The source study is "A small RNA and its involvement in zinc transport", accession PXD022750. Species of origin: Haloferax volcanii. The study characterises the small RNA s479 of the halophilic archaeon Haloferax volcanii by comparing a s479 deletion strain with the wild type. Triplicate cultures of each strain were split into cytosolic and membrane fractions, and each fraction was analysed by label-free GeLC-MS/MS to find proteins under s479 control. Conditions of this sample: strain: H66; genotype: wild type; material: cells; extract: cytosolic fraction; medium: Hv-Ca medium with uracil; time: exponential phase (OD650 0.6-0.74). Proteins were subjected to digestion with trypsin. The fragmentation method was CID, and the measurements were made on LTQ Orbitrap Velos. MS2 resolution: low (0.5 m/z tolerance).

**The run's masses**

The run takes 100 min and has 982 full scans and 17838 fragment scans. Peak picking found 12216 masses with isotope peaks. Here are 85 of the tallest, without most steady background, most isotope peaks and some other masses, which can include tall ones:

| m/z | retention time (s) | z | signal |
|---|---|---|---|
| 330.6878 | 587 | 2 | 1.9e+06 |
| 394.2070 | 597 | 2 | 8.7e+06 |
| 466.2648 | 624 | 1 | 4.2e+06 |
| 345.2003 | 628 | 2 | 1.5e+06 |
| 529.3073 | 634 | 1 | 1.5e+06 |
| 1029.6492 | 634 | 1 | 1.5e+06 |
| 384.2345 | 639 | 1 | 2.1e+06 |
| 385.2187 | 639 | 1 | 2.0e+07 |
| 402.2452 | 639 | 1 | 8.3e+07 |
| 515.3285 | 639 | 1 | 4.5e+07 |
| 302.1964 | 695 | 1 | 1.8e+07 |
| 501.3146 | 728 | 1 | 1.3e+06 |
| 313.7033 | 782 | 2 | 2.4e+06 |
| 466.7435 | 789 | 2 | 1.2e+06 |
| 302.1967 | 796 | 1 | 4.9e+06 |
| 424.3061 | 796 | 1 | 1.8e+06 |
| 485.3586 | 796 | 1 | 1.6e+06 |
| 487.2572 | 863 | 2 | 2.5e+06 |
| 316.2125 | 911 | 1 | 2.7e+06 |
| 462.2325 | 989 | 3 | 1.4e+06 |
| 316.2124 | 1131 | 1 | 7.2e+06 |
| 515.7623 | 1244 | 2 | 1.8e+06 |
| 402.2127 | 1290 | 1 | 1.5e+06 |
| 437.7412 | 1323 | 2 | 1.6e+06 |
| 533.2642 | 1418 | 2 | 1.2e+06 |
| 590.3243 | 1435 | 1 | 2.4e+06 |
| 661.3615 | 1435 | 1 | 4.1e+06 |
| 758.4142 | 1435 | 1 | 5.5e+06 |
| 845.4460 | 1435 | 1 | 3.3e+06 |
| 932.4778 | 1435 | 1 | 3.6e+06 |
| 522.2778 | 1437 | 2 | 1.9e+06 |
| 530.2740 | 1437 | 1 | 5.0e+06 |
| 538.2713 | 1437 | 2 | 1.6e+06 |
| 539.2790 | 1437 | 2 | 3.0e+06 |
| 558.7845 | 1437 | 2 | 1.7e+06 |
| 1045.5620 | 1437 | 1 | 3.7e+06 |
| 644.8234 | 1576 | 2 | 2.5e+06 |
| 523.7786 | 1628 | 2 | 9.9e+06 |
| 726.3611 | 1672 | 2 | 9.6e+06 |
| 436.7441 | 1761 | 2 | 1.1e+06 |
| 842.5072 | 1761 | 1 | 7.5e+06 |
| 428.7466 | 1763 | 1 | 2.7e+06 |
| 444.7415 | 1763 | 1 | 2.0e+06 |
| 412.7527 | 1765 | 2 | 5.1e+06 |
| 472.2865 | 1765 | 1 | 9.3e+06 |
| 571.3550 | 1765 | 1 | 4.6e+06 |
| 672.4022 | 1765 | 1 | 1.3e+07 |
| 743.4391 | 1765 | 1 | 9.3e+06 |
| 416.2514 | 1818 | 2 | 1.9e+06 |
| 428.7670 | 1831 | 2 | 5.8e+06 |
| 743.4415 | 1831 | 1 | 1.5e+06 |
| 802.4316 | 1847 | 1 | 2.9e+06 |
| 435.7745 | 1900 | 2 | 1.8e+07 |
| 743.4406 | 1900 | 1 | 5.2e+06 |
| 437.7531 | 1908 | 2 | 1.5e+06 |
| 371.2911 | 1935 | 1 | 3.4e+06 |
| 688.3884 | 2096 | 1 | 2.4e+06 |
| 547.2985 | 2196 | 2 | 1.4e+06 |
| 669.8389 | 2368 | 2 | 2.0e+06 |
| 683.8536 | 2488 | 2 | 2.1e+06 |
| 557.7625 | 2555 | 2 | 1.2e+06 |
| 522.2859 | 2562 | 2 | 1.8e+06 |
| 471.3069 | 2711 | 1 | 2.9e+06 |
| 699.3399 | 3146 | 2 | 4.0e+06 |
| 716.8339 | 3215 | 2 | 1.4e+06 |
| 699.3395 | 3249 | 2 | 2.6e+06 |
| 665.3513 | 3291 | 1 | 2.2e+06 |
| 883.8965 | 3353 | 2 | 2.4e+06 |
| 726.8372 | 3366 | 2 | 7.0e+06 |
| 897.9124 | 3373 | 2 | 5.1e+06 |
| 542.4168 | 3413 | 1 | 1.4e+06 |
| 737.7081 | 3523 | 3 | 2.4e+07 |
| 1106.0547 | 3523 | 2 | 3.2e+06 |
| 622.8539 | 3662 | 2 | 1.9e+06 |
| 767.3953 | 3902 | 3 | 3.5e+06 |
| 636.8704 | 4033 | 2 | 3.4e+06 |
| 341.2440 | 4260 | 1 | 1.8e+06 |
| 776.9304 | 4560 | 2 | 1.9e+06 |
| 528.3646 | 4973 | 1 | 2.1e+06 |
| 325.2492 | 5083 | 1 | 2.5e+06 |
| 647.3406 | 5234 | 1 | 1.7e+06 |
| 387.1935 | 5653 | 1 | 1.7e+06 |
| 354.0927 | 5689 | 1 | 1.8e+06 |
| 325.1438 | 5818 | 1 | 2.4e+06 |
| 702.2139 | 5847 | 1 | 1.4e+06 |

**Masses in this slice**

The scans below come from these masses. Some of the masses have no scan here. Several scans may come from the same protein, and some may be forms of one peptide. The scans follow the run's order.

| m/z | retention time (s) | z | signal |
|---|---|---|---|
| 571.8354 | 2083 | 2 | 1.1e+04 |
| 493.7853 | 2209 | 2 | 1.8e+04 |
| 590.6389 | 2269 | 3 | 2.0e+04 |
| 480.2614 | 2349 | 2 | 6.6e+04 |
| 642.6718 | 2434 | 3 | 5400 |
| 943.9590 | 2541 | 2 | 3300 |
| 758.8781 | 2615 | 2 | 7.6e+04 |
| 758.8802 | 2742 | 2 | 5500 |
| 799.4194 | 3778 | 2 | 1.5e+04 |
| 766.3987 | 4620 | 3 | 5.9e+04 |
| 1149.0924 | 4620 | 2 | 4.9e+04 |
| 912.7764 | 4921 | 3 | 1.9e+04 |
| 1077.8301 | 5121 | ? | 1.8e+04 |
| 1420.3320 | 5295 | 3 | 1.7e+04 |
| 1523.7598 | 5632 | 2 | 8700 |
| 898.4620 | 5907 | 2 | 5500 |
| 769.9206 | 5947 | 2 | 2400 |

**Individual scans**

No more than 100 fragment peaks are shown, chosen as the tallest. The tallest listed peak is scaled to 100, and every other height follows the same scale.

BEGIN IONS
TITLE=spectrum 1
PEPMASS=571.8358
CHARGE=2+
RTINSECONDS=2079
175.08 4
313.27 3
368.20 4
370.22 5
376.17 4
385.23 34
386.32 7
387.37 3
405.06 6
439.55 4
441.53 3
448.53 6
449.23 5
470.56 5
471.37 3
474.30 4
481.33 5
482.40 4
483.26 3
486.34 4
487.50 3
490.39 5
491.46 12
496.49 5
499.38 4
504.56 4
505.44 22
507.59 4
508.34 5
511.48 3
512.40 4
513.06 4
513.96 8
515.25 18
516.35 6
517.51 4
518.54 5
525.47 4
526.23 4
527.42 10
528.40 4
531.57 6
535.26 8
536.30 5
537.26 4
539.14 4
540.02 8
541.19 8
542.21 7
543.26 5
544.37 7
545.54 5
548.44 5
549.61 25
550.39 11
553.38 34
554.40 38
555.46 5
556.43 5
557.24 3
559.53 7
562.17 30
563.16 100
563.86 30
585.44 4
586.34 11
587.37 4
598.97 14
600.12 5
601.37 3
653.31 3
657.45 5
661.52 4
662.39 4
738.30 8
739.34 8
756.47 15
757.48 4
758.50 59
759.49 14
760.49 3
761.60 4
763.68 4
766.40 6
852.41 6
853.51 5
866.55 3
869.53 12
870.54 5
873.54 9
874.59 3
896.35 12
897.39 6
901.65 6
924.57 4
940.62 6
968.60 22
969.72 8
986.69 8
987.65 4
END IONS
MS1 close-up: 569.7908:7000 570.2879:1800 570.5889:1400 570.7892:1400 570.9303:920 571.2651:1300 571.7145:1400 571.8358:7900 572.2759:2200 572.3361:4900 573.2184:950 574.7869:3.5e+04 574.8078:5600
Peptide: RLDGTNVLVR
Confidence: 99%
Ion assignments:
mz,ion
175.08,y1
387.37,y3
486.34,y4
758.50,y7
873.54,y8
986.69,y9
385.23,b3
657.45,b6
756.47,b7
869.53,b8
968.60,b9
368.20,b3-17
563.16,p-18^2+
386.32,b3 isotope
757.48,b7 isotope
759.49,y7 isotope
870.54,b8 isotope
874.59,y8 isotope
969.72,b9 isotope
987.65,y9 isotope

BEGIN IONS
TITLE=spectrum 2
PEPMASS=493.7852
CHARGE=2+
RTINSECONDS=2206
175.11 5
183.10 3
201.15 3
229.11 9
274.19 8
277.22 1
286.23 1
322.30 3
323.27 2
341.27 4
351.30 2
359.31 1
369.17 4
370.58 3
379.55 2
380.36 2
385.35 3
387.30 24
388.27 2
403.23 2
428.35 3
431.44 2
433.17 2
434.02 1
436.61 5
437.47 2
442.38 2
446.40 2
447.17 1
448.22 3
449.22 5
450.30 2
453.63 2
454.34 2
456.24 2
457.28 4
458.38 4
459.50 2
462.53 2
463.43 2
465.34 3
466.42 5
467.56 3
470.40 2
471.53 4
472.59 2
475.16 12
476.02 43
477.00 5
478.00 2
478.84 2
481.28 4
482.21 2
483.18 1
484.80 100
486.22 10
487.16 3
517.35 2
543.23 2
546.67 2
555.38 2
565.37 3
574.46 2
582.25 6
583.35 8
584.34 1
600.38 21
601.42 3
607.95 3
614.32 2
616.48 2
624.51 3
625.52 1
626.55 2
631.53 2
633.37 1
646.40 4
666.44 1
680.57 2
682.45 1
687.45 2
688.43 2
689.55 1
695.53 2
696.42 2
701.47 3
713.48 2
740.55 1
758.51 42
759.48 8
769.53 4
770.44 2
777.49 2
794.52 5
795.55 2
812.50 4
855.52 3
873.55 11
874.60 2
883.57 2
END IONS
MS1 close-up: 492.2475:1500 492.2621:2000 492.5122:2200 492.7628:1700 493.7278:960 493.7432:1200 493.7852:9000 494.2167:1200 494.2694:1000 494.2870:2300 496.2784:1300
Against scan 1, the neutral mass is about 156.10 Da lighter. Shared peaks include scan 1's y1, y3, y4, y7 and y8. Shifted by that mass: that scan's b3 to 229.11 (b2 here), b8 to 713.48 (b7 here), b9 to 812.50 (b8 here).
Peptide: LDGTNVLVR
Confidence: 99%
Ion assignments:
mz,ion
175.11,y1
274.19,y2
387.30,y3
486.22,y4
600.38,y5
701.47,y6
758.51,y7
873.55,y8
229.11,b2
713.48,b7
812.50,b8
855.52,y8-18
369.17,b4-18
794.52,b8-18
201.15,a2
484.80,p-18^2+
388.27,y3 isotope
487.16,y4 isotope
601.42,y5 isotope
759.48,y7 isotope
795.55,b8-18 isotope
874.60,y8 isotope

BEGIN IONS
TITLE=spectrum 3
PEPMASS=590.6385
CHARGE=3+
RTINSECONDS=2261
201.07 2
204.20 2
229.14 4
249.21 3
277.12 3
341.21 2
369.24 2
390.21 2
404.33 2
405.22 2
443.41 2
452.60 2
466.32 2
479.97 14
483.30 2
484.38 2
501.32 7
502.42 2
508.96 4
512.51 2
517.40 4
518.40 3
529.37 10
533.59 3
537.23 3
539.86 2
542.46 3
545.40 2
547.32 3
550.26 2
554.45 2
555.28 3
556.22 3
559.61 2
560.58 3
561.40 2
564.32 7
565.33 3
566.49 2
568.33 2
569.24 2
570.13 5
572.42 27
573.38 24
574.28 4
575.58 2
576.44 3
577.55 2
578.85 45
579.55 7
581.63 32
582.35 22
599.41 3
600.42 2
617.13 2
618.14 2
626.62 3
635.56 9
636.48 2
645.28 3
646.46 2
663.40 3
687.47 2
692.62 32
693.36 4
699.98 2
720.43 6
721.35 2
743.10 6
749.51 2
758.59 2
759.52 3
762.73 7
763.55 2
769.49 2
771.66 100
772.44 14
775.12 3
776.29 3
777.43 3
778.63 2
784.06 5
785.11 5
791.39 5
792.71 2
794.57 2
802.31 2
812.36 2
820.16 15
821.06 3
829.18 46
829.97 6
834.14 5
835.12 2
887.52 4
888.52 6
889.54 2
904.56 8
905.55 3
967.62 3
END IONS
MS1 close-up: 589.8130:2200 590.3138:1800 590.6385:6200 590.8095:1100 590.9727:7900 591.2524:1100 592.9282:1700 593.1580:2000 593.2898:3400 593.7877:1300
Peptide: LDGTNVLVRDDAPAEGK
Confidence: 99%
Ion assignments:
mz,ion
404.33,y4
572.42,y6
687.47,y7
479.97,y9^2+
529.37,y10^2+
692.62,y13^2+
771.66,y15^2+
829.18,y16^2+
229.14,b2
820.16,y16-18^2+
582.35,b6-18
635.56,b12^2+ or y12^2+

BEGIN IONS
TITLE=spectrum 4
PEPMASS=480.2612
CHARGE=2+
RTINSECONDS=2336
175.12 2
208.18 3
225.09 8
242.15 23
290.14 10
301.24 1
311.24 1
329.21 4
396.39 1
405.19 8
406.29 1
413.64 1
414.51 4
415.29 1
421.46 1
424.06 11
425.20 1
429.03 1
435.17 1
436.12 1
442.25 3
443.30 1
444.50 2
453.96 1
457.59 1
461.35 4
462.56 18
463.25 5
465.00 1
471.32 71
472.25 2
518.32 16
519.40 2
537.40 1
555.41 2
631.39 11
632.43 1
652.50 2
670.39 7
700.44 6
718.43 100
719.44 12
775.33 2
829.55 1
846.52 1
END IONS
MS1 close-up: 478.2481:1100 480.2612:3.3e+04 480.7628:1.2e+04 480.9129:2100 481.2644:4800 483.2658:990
Peptide: LQSILDDR
Confidence: 99%
Ion assignments:
mz,ion
290.14,y2
405.19,y3
518.32,y4
631.39,y5
718.43,y6
424.06,y7^2+
242.15,b2
329.21,b3
442.25,b4
670.39,b6
700.44,y6-18
225.09,b2-17
471.32,p-18^2+
406.29,y3 isotope
443.30,b4 isotope
519.40,y4 isotope
632.43,y5 isotope
719.44,y6 isotope

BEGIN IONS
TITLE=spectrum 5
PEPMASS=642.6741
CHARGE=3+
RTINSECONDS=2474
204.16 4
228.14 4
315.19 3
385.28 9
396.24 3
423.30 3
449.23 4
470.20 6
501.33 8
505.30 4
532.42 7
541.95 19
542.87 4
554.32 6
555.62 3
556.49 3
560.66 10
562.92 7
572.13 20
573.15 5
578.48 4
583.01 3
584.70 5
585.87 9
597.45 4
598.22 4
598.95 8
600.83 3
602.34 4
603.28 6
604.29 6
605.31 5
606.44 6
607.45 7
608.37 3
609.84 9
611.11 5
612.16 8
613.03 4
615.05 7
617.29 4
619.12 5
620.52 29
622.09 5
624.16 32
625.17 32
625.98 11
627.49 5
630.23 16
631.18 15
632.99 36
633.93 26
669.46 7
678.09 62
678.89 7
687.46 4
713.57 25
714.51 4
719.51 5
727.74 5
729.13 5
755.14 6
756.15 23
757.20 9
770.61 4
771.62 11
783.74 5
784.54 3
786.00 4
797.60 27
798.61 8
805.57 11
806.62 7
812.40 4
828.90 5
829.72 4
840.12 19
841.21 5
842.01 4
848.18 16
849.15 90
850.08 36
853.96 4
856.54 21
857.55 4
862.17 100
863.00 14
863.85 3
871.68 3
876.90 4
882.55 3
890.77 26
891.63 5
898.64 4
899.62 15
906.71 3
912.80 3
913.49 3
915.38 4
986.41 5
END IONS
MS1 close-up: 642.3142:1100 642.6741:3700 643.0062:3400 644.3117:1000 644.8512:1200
Compared with scan 3, the neutral mass is about 156.11 Da heavier. Shared peaks include scan 3's y6, y7 and y15^2+. Shifted by that mass: scan 3's b2 to 385.28 (b3 here).
Peptide: RLDGTNVLVRDDAPAEGK
Confidence: 99%
Ion assignments:
mz,ion
204.16,y2
501.33,y5
572.13,y6
687.46,y7
585.87,y11^2+
771.62,y15^2+
385.28,b3
620.52,b11^2+
678.09,b12^2+
713.57,b13^2+
797.60,b15^2+
862.17,b16^2+
890.77,b17^2+
573.15,y6 isotope

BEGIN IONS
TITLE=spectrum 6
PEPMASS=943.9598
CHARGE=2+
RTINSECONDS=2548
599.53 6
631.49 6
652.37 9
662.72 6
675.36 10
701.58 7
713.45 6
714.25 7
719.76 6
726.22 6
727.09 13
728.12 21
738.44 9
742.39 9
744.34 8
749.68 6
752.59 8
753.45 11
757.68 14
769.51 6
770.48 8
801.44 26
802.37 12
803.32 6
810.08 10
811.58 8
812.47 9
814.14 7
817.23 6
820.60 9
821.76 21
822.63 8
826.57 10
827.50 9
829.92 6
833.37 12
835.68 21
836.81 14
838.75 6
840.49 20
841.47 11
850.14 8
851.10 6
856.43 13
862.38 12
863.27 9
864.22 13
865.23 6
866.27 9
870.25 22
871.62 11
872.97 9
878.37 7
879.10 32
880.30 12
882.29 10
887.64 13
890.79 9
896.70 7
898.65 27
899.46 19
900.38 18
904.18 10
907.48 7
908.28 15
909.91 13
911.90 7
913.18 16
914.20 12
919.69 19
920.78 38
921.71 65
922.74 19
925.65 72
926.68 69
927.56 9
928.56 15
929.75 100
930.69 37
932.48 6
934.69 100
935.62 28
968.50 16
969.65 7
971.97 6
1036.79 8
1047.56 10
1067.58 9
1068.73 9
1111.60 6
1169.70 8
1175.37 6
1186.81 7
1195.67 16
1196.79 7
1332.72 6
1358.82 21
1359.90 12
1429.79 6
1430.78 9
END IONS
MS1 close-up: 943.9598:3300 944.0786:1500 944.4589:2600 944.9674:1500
Peptide: LDSAAAYQVQSTNTYVR
Confidence: 85%
Other contenders: another sequence or form (15%)
Ion assignments:
mz,ion
652.37,y5
753.45,y6
840.49,y7
968.50,y8
1067.58,y9
1195.67,y10
1358.82,y11
1429.79,y12
887.64,y16^2+
1047.56,b10
1332.72,b13-17
934.69,p-18^2+
841.47,y7 isotope
969.65,y8 isotope
1196.79,y10 isotope
1359.90,y11 isotope

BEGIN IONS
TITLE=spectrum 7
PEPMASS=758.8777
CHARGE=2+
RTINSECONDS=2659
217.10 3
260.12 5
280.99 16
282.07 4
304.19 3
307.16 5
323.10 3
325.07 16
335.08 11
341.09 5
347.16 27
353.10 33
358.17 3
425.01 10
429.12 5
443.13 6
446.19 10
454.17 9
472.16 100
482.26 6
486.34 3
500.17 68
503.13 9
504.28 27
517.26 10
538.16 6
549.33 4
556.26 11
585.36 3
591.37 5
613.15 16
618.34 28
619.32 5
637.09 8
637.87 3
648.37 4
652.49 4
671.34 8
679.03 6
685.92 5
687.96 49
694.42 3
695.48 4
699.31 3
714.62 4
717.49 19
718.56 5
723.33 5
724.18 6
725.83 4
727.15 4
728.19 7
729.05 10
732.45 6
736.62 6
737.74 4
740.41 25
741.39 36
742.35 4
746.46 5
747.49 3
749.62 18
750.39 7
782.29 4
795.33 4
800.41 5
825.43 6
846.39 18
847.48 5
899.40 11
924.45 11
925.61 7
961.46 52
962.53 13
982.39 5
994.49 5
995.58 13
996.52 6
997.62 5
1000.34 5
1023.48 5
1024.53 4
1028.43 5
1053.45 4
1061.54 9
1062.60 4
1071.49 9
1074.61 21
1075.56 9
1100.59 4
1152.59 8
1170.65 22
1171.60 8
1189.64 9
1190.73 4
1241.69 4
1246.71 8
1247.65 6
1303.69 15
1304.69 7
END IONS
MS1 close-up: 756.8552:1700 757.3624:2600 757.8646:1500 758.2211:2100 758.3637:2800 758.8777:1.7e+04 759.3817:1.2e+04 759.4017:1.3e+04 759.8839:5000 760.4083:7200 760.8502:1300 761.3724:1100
Peptide: AAAGGDLDEVTAVAEK
Confidence: 99%
Ion assignments:
mz,ion
347.16,y3
446.19,y4
517.26,y5
618.34,y6
717.49,y7
846.39,y8
961.46,y9
1074.61,y10
1189.64,y11
1303.69,y13
687.96,y14^2+
723.33,y15^2+
443.13,b6
556.26,b7
671.34,b8
800.41,b9
899.40,b10
1071.49,b12
1170.65,b13
1241.69,b14
500.17,y5-17
472.16,y9-18^2+
538.16,b7-18
782.29,b9-18
982.39,b11-18
1053.45,b12-18
1152.59,b13-18
619.32,y6 isotope
718.56,y7 isotope
847.48,y8 isotope
962.53,y9 isotope
1075.56,y10 isotope
1190.73,y11 isotope
1304.69,y13 isotope

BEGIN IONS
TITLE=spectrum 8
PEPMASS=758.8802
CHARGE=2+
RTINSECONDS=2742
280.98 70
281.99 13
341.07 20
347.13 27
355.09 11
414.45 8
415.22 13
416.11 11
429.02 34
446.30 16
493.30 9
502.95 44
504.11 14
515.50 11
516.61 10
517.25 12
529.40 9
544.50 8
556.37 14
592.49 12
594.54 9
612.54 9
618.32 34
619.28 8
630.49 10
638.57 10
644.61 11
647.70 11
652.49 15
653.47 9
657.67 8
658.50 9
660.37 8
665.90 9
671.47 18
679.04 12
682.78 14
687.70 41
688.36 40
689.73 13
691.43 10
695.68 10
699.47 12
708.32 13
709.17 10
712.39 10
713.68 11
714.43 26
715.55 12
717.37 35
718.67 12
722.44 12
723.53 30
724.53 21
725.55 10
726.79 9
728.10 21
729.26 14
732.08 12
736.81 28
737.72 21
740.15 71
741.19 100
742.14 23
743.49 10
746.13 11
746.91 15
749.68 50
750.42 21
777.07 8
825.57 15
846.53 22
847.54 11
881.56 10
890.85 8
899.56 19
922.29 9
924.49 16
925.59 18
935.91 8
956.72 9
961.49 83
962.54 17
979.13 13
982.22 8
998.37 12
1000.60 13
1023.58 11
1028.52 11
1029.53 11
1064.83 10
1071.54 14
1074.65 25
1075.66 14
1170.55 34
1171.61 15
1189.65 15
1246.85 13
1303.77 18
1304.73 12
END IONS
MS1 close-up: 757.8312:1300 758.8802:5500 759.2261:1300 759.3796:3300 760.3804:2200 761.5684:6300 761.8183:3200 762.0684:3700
Same precursor as scan 7. Shared peaks include that scan's y7, y8, y9, y10, y11, y13, y14^2+ and y15^2+.
Peptide: AAAGGDLDEVTAVAEK
Confidence: 99%
Ion assignments:
mz,ion
347.13,y3
446.30,y4
517.25,y5
618.32,y6
717.37,y7
846.53,y8
961.49,y9
1074.65,y10
1189.65,y11
1303.77,y13
652.49,y13^2+
687.70,y14^2+
723.53,y15^2+
556.37,b7
1071.54,b12
1170.55,b13
415.22,a6
749.68,p-18^2+
619.28,y6 isotope
847.54,y8 isotope
962.54,y9 isotope
1075.66,y10 isotope
1304.73,y13 isotope

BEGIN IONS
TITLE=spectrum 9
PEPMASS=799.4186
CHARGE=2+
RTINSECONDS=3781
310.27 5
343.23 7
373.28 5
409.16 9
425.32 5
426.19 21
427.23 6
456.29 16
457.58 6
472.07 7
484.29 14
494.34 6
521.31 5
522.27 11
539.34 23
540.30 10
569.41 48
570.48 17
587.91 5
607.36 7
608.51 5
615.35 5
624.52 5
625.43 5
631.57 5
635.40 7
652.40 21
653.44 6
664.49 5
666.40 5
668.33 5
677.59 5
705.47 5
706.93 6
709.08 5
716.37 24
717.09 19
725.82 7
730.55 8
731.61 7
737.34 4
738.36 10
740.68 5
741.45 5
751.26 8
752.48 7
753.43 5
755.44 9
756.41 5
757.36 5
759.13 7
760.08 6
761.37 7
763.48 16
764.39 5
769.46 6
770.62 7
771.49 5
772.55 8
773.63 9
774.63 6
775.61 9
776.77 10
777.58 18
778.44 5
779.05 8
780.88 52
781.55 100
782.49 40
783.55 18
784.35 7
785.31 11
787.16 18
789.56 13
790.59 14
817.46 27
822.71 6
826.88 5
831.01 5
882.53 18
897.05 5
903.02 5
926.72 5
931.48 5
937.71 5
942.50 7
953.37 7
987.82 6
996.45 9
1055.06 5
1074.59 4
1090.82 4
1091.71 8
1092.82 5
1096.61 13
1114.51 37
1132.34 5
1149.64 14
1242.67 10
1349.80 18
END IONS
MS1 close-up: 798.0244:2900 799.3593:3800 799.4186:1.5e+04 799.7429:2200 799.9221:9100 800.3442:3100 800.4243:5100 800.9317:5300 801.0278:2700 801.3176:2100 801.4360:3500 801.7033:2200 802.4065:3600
Peptide: ELLGAPAETPGLTVTE
Confidence: 90%
Ion assignments:
mz,ion
716.37,y7
817.46,y8
1114.51,y11
1242.67,y13
484.29,b5
652.40,b7
781.55,b8
882.53,b9
1149.64,b12
1349.80,b14
1096.61,y11-18
763.48,b8-18
456.29,a5
790.59,p-18^2+
653.44,b7 isotope
764.39,b8-18 isotope
782.49,b8 isotope

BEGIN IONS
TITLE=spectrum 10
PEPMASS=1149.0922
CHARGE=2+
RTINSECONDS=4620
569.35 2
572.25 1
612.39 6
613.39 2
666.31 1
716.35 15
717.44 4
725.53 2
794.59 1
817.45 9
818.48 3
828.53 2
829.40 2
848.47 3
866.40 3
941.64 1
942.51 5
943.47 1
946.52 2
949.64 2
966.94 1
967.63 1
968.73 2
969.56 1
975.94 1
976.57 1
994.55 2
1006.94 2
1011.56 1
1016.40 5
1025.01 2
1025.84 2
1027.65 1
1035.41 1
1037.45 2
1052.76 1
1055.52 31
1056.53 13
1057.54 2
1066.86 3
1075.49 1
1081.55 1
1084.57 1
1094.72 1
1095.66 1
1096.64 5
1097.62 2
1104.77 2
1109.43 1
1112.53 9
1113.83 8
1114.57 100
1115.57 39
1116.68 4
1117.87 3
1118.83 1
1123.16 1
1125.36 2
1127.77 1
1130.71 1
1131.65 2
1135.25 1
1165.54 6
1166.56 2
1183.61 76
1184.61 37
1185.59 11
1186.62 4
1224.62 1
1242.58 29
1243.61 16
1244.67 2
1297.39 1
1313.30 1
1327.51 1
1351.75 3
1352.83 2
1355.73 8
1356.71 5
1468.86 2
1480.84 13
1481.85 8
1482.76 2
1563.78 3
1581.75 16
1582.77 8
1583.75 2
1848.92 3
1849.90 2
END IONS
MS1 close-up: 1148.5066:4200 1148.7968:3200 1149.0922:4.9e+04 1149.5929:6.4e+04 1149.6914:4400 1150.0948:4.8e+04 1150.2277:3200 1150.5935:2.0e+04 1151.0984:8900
Compared with scan 9, this peptide measures about 699.35 Da heavier. Shared peaks include that scan's y7, y8, y11 and y13. Shifted by that mass: that scan's b5 to 1183.61 (b11 here), b7 to 1351.75 (b13 here), b8 to 1480.84 (b14 here), b9 to 1581.75 (b15 here), b12 to 1848.92 (b18 here).
Peptide: VDDELKELLGAPAETPGLTVTE
Confidence: 99%
Ion assignments:
mz,ion
716.35,y7
817.45,y8
946.52,y9
1114.57,y11
1185.59,y12
1242.58,y13
1355.73,y14
829.40,b7
942.51,b8
1055.52,b9
1112.53,b10
1183.61,b11
1351.75,b13
1480.84,b14
1581.75,b15
1848.92,b18
1025.01,b20^2+
1096.64,y11-18
1165.54,b11-18
1563.78,b15-18
717.44,y7 isotope
818.48,y8 isotope
943.47,b8 isotope
1056.53,b9 isotope
1097.62,y11-18 isotope
1115.57,y11 isotope
1184.61,b11 isotope
1186.62,y12 isotope
1243.61,y13 isotope
1352.83,b13 isotope
1356.71,y14 isotope
1481.85,b14 isotope
1582.77,b15 isotope
1849.90,b18 isotope

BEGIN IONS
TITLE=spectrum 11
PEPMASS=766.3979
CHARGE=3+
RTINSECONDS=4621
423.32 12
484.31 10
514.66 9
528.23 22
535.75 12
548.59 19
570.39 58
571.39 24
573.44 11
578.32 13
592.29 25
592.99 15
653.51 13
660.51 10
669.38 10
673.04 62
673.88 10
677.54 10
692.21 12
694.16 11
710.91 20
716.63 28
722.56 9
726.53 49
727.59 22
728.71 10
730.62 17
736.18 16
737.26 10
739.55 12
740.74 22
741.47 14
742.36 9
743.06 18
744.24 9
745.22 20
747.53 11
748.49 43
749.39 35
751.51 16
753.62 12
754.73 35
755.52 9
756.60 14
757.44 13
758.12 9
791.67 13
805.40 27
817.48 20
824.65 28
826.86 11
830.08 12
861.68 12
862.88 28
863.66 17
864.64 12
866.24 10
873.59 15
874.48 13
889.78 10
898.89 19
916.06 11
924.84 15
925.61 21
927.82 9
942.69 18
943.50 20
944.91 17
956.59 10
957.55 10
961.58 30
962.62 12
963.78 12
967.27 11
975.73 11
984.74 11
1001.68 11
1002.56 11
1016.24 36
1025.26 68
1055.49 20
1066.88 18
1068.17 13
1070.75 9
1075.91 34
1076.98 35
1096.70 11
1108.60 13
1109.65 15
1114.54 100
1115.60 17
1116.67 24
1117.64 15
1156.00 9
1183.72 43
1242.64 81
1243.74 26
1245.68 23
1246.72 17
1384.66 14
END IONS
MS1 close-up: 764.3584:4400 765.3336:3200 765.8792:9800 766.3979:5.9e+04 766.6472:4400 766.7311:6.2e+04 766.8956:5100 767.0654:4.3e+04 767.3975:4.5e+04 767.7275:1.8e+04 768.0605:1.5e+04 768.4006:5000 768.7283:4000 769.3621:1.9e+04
Same neutral mass as scan 10, in a different charge state and at about the same time. Recurring here: scan 10's b9, b11, b20^2+, y7, y8, y11 and y13.
Peptide: VDDELKELLGAPAETPGLTVTE
Confidence: 99%
Ion assignments:
mz,ion
716.63,y7
817.48,y8
1114.54,y11
1242.64,y13
984.74,y19^2+
1055.49,b9
1183.72,b11
592.29,b11^2+
791.67,b15^2+
1025.26,b20^2+
1075.91,b21^2+
1016.24,b20-18^2+
975.73,b19^2+ or y19-18^2+
1115.60,y11 isotope
1243.74,y13 isotope

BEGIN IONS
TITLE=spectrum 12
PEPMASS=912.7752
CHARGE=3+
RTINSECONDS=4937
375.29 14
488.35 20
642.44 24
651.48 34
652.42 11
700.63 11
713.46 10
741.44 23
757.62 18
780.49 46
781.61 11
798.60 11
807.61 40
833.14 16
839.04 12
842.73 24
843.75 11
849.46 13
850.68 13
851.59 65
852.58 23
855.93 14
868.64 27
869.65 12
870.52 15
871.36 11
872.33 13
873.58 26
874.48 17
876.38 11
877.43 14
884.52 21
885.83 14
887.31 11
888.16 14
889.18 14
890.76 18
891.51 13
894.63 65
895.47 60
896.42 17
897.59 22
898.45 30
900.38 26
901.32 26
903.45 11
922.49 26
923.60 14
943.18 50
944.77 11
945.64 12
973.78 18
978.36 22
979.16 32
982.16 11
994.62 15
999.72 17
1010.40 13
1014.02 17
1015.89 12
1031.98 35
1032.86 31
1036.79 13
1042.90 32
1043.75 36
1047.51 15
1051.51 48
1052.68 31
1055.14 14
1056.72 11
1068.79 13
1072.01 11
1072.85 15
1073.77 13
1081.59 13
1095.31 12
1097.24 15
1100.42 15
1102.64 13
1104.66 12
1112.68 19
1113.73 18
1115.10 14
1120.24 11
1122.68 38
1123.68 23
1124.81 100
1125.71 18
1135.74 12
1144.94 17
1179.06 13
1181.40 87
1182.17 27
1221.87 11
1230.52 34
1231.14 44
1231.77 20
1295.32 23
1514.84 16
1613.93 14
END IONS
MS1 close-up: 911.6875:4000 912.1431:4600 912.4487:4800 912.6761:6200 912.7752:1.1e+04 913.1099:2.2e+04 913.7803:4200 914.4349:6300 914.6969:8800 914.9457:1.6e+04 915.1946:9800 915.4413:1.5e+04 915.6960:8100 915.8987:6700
Peptide: LDADGAVVEEIDTDAVAEAAEYLVEK with an M+1 precursor
Confidence: 99%
Ion assignments:
mz,ion
375.29,y3
488.35,y4
651.48,y5
780.49,y6
851.59,y7
922.49,y8
1051.51,y9
1122.68,y10
1047.51,y19^2+
1097.24,y20^2+
642.44,b7
741.44,b8
870.52,b9
1112.68,b11
1514.84,b15
807.61,b16^2+
943.18,b19^2+
1042.90,b21^2+
1124.81,b22^2+
1181.40,b23^2+
1230.52,b24^2+
1295.32,b25^2+
1104.66,y10-18
798.60,b16-18^2+
713.46,a8 or b14-18^2+
652.42,y5 isotope
781.61,y6 isotope
852.58,y7 isotope
871.36,b9 isotope
923.60,y8 isotope
1052.68,y9 isotope
1123.68,y10 isotope

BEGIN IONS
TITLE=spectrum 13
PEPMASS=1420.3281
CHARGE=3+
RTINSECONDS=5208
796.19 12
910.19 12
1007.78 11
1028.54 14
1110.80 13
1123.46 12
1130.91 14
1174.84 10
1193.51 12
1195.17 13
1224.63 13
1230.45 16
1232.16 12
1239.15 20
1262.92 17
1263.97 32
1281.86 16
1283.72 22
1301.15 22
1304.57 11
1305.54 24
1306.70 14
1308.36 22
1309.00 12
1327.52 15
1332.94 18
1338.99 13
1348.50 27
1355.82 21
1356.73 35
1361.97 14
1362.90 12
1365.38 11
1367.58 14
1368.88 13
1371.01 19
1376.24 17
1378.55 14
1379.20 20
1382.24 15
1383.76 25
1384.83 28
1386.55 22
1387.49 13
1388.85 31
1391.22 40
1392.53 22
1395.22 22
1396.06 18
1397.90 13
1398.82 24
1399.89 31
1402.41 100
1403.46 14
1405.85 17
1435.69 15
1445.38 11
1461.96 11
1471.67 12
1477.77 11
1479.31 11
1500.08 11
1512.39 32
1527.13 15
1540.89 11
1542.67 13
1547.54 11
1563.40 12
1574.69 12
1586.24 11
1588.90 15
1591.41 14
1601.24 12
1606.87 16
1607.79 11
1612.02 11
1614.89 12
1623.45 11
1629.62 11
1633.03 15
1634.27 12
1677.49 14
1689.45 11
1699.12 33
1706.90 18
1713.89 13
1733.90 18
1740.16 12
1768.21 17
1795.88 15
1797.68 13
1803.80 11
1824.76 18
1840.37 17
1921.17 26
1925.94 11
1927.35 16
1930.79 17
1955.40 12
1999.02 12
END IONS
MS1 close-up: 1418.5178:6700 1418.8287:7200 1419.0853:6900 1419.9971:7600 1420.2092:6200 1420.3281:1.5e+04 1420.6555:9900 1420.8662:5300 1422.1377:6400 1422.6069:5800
Peptide: YLEANAGLTEDQIESVTYGFN[Deamidated]EDLDTSGNGFNIVYIER with an M+1 precursor
Confidence: 55%
Other contenders: YLEAN[Deamidated]AGLTEDQIESVTYGFNEDLDTSGNGFNIVYIER with an M+1 precursor (10%); YLEANAGLTEDQIESVTYGFNEDLDTSGNGFNIVYIER with an M+2 precursor (5%); YLEANAGLTEDQIESVTYGFNEDLDTSGN[Deamidated]GFNIVYIER with an M+1 precursor (5%); another sequence or form (25%)
Ion assignments, assuming the first:
mz,ion
1224.63,y10
1368.88,y12
1713.89,y30^2+
1305.54,b12
1395.22,b25^2+
1574.69,b29^2+
1795.88,y16-17
1733.90,b16 or b32^2+
1306.70,b12 isotope

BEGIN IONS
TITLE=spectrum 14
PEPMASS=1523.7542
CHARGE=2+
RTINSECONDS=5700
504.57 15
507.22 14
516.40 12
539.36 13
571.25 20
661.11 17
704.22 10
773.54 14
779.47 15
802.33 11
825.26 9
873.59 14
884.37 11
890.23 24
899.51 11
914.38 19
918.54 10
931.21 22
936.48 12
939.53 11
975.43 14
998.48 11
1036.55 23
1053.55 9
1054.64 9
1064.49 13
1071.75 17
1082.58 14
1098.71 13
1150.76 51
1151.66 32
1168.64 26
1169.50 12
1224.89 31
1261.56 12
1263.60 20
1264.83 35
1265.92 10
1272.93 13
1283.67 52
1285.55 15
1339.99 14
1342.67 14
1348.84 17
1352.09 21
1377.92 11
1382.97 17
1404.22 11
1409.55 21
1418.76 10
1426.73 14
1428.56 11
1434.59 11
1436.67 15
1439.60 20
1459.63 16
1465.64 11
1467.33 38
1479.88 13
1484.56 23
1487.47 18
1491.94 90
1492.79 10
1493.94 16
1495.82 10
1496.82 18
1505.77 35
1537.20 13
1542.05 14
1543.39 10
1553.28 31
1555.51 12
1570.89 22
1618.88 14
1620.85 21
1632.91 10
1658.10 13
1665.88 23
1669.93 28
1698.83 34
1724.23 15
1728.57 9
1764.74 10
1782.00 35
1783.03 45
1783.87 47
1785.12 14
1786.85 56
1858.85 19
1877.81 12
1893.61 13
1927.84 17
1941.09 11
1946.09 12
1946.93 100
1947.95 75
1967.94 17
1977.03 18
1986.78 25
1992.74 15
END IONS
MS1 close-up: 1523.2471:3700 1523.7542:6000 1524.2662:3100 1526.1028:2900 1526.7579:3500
Peptide: LPAFSIDASASSISQSTVDTEETFTVSVR with an M+1 precursor
Confidence: 40%
Other contenders: PLAFSIDASASSISQSTVDTEETFTVSVR with an M+1 precursor (5%); another sequence or form (55%)
Ion assignments, assuming the first:
mz,ion
1168.64,y10
1283.67,y11
1570.89,y14
1698.83,y15
516.40,b5
1877.81,b19
884.37,b9-18 or y16-18^2+
1382.97,y26^2+ or y12
1169.50,y10 isotope

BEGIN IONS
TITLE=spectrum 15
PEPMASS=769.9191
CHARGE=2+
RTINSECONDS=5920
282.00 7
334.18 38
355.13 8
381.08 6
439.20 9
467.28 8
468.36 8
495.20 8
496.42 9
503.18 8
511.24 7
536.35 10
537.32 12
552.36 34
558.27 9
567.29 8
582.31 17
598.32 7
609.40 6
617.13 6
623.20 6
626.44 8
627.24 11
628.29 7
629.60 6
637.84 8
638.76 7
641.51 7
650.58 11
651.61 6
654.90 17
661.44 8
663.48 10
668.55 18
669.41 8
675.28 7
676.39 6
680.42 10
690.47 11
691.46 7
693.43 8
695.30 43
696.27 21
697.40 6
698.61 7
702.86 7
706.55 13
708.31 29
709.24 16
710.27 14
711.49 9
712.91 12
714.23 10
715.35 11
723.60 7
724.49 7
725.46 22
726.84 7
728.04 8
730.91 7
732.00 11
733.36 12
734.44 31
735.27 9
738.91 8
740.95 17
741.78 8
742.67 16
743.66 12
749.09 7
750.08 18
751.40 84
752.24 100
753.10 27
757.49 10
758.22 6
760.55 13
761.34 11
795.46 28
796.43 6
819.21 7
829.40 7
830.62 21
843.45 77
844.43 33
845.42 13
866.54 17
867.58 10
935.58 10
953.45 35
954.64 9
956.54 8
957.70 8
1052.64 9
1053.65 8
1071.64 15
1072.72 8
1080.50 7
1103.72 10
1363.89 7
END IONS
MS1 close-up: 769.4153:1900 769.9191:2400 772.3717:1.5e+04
Peptide: SSVVLVSASGDTFIR with an M+1 precursor
Confidence: 90%
Ion assignments:
mz,ion
536.35,y4
708.31,y6
795.46,y7
866.54,y8
953.45,y9
1052.64,y10
830.62,b9
1103.72,b12
690.47,y6-18
935.58,y9-18
355.13,b4-18
567.29,b6-18
725.46,b8-18
760.55,p-18^2+
709.24,y6 isotope
796.43,y7 isotope
867.58,y8 isotope
954.64,y9 isotope

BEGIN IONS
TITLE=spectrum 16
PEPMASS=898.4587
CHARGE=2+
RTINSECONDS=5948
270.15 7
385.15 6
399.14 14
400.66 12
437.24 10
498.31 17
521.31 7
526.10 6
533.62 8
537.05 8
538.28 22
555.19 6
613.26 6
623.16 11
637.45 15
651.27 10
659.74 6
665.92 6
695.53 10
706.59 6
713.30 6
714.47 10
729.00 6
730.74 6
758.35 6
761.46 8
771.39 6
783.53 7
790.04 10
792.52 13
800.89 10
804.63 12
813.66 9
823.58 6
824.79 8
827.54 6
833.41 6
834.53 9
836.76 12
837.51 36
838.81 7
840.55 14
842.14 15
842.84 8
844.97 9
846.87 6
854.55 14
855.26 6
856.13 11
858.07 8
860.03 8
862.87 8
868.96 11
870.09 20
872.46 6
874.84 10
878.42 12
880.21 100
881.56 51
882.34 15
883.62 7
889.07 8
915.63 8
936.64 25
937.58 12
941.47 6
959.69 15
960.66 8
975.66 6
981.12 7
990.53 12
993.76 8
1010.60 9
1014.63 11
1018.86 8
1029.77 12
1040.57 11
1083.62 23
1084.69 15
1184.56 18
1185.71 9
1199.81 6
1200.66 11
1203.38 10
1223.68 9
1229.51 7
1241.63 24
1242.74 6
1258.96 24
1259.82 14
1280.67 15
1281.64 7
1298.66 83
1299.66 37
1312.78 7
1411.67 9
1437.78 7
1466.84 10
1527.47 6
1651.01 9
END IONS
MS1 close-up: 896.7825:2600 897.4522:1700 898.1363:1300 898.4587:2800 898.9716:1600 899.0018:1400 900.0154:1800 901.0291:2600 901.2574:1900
Peptide: VAVDIGGTFVDAITFDR
Confidence: 90%
Ion assignments:
mz,ion
437.24,y3
538.28,y4
651.27,y5
837.51,y7
936.64,y8
1083.62,y9
1184.56,y10
1241.63,y11
1298.66,y12
1411.67,y13
706.59,y13^2+
813.66,y15^2+
270.15,b3
385.15,b4
498.31,b5
713.30,b8
959.69,b10
521.31,y4-17
1223.68,y11-18
1280.67,y12-18
804.63,y15-18^2+
941.47,b10-18
937.58,y8 isotope
960.66,b10 isotope
1084.69,y9 isotope
1185.71,y10 isotope
1242.74,y11 isotope
1299.66,y12 isotope

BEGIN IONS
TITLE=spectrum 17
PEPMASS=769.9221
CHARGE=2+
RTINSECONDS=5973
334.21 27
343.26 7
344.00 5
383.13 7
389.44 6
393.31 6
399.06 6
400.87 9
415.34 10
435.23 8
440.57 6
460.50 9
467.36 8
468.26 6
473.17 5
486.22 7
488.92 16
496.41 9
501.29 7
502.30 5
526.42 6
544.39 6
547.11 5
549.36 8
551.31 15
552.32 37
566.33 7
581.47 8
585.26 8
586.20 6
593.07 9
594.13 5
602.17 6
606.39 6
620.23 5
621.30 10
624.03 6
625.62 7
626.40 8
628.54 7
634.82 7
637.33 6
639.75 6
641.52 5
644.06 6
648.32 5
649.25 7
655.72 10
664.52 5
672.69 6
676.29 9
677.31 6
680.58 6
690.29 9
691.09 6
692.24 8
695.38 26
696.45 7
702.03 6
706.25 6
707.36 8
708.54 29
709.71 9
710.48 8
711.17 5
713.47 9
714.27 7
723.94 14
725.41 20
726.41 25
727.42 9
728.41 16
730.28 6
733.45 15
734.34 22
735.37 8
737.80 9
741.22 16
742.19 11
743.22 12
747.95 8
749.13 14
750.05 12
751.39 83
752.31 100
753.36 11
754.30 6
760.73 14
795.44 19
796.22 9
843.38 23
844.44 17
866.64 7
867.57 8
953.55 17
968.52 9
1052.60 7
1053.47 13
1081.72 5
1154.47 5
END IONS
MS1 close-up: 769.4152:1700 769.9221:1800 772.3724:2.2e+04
Peptide: SSVVLVSASGDTFIR with an M+1 precursor
Confidence: 55%
Other contenders: another sequence or form (45%)
Ion assignments:
mz,ion
435.23,y3
708.54,y6
795.44,y7
953.55,y9
1052.60,y10
486.22,b5
725.41,b8-18
760.73,p-18^2+
709.71,y6 isotope

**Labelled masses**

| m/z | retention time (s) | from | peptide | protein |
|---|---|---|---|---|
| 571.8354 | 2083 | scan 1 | RLDGTNVLVR | dhaK |
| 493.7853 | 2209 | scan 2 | LDGTNVLVR | dhaK |
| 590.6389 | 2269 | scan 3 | LDGTNVLVRDDAPAEGK | dhaK |
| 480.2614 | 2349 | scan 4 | LQSILDDR | dhaK |
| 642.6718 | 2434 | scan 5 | RLDGTNVLVRDDAPAEGK | dhaK |
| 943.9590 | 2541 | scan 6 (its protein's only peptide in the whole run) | LDSAAAYQVQSTNTYVR | PGF-pre-PGF domain-containing protein (A0A8T5CXH3) (rests on one peptide) |
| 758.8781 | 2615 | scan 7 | AAAGGDLDEVTAVAEK | dhaK |
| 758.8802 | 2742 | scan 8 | AAAGGDLDEVTAVAEK | dhaK |
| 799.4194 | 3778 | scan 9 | ELLGAPAETPGLTVTE | dhaK |
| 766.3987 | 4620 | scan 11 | VDDELKELLGAPAETPGLTVTE | dhaK |
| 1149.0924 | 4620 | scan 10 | VDDELKELLGAPAETPGLTVTE | dhaK |
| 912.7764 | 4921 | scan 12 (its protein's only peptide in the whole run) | LDADGAVVEEIDTDAVAEAAEYLVEK with an M+1 precursor | Hydantoinase/oxoprolinase family protein (A0A8T5D6F5) (rests on one peptide) |
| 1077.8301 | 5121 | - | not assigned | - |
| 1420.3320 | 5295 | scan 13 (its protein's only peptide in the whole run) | YLEANAGLTEDQIESVTYGFN[Deamidated]EDLDTSGNGFNIVYIER with an M+1 precursor (uncertain) | PGF-pre-PGF domain-containing protein (A0A8T5CXH3), if the peptide is right (rests on one peptide) |
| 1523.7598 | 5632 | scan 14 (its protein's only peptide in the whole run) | LPAFSIDASASSISQSTVDTEETFTVSVR with an M+1 precursor (only a guess) | PGF-pre-PGF domain-containing protein (A0A8T5CXH3), if the peptide is right (rests on one peptide) |
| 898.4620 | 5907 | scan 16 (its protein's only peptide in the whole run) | VAVDIGGTFVDAITFDR | Hydantoinase/oxoprolinase family protein (A0A8T5D6F5) (rests on one peptide) |
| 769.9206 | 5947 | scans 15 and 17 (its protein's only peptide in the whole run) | SSVVLVSASGDTFIR with an M+1 precursor | PGF-pre-PGF domain-containing protein (A0A8T5CXH3) (rests on one peptide) |

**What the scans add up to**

- Scans 1, 2, 3, 4, 5, 7, 8, 9, 10 and 11: 8 peptides of Dihydroxyacetone kinase subunit DhaK (dhaK, A0A8T5CY34). These scans cover residues 28-45, 164-179, 276-283 and 311-332 of its 332 residues.
- Scans 6 and 15: 2 peptides of PGF-pre-PGF domain-containing protein (JK351_08590, A0A8T5CXH3). These scans cover residues 65-81 and 1186-1200 of its 2238 residues. Scans 13, 14 and 17 may belong here too.
- Scans 12 and 16: 2 peptides of Hydantoinase/oxoprolinase family protein (JK351_17785, A0A8T5D6F5). These scans cover residues 9-25 and 130-155 of its 681 residues.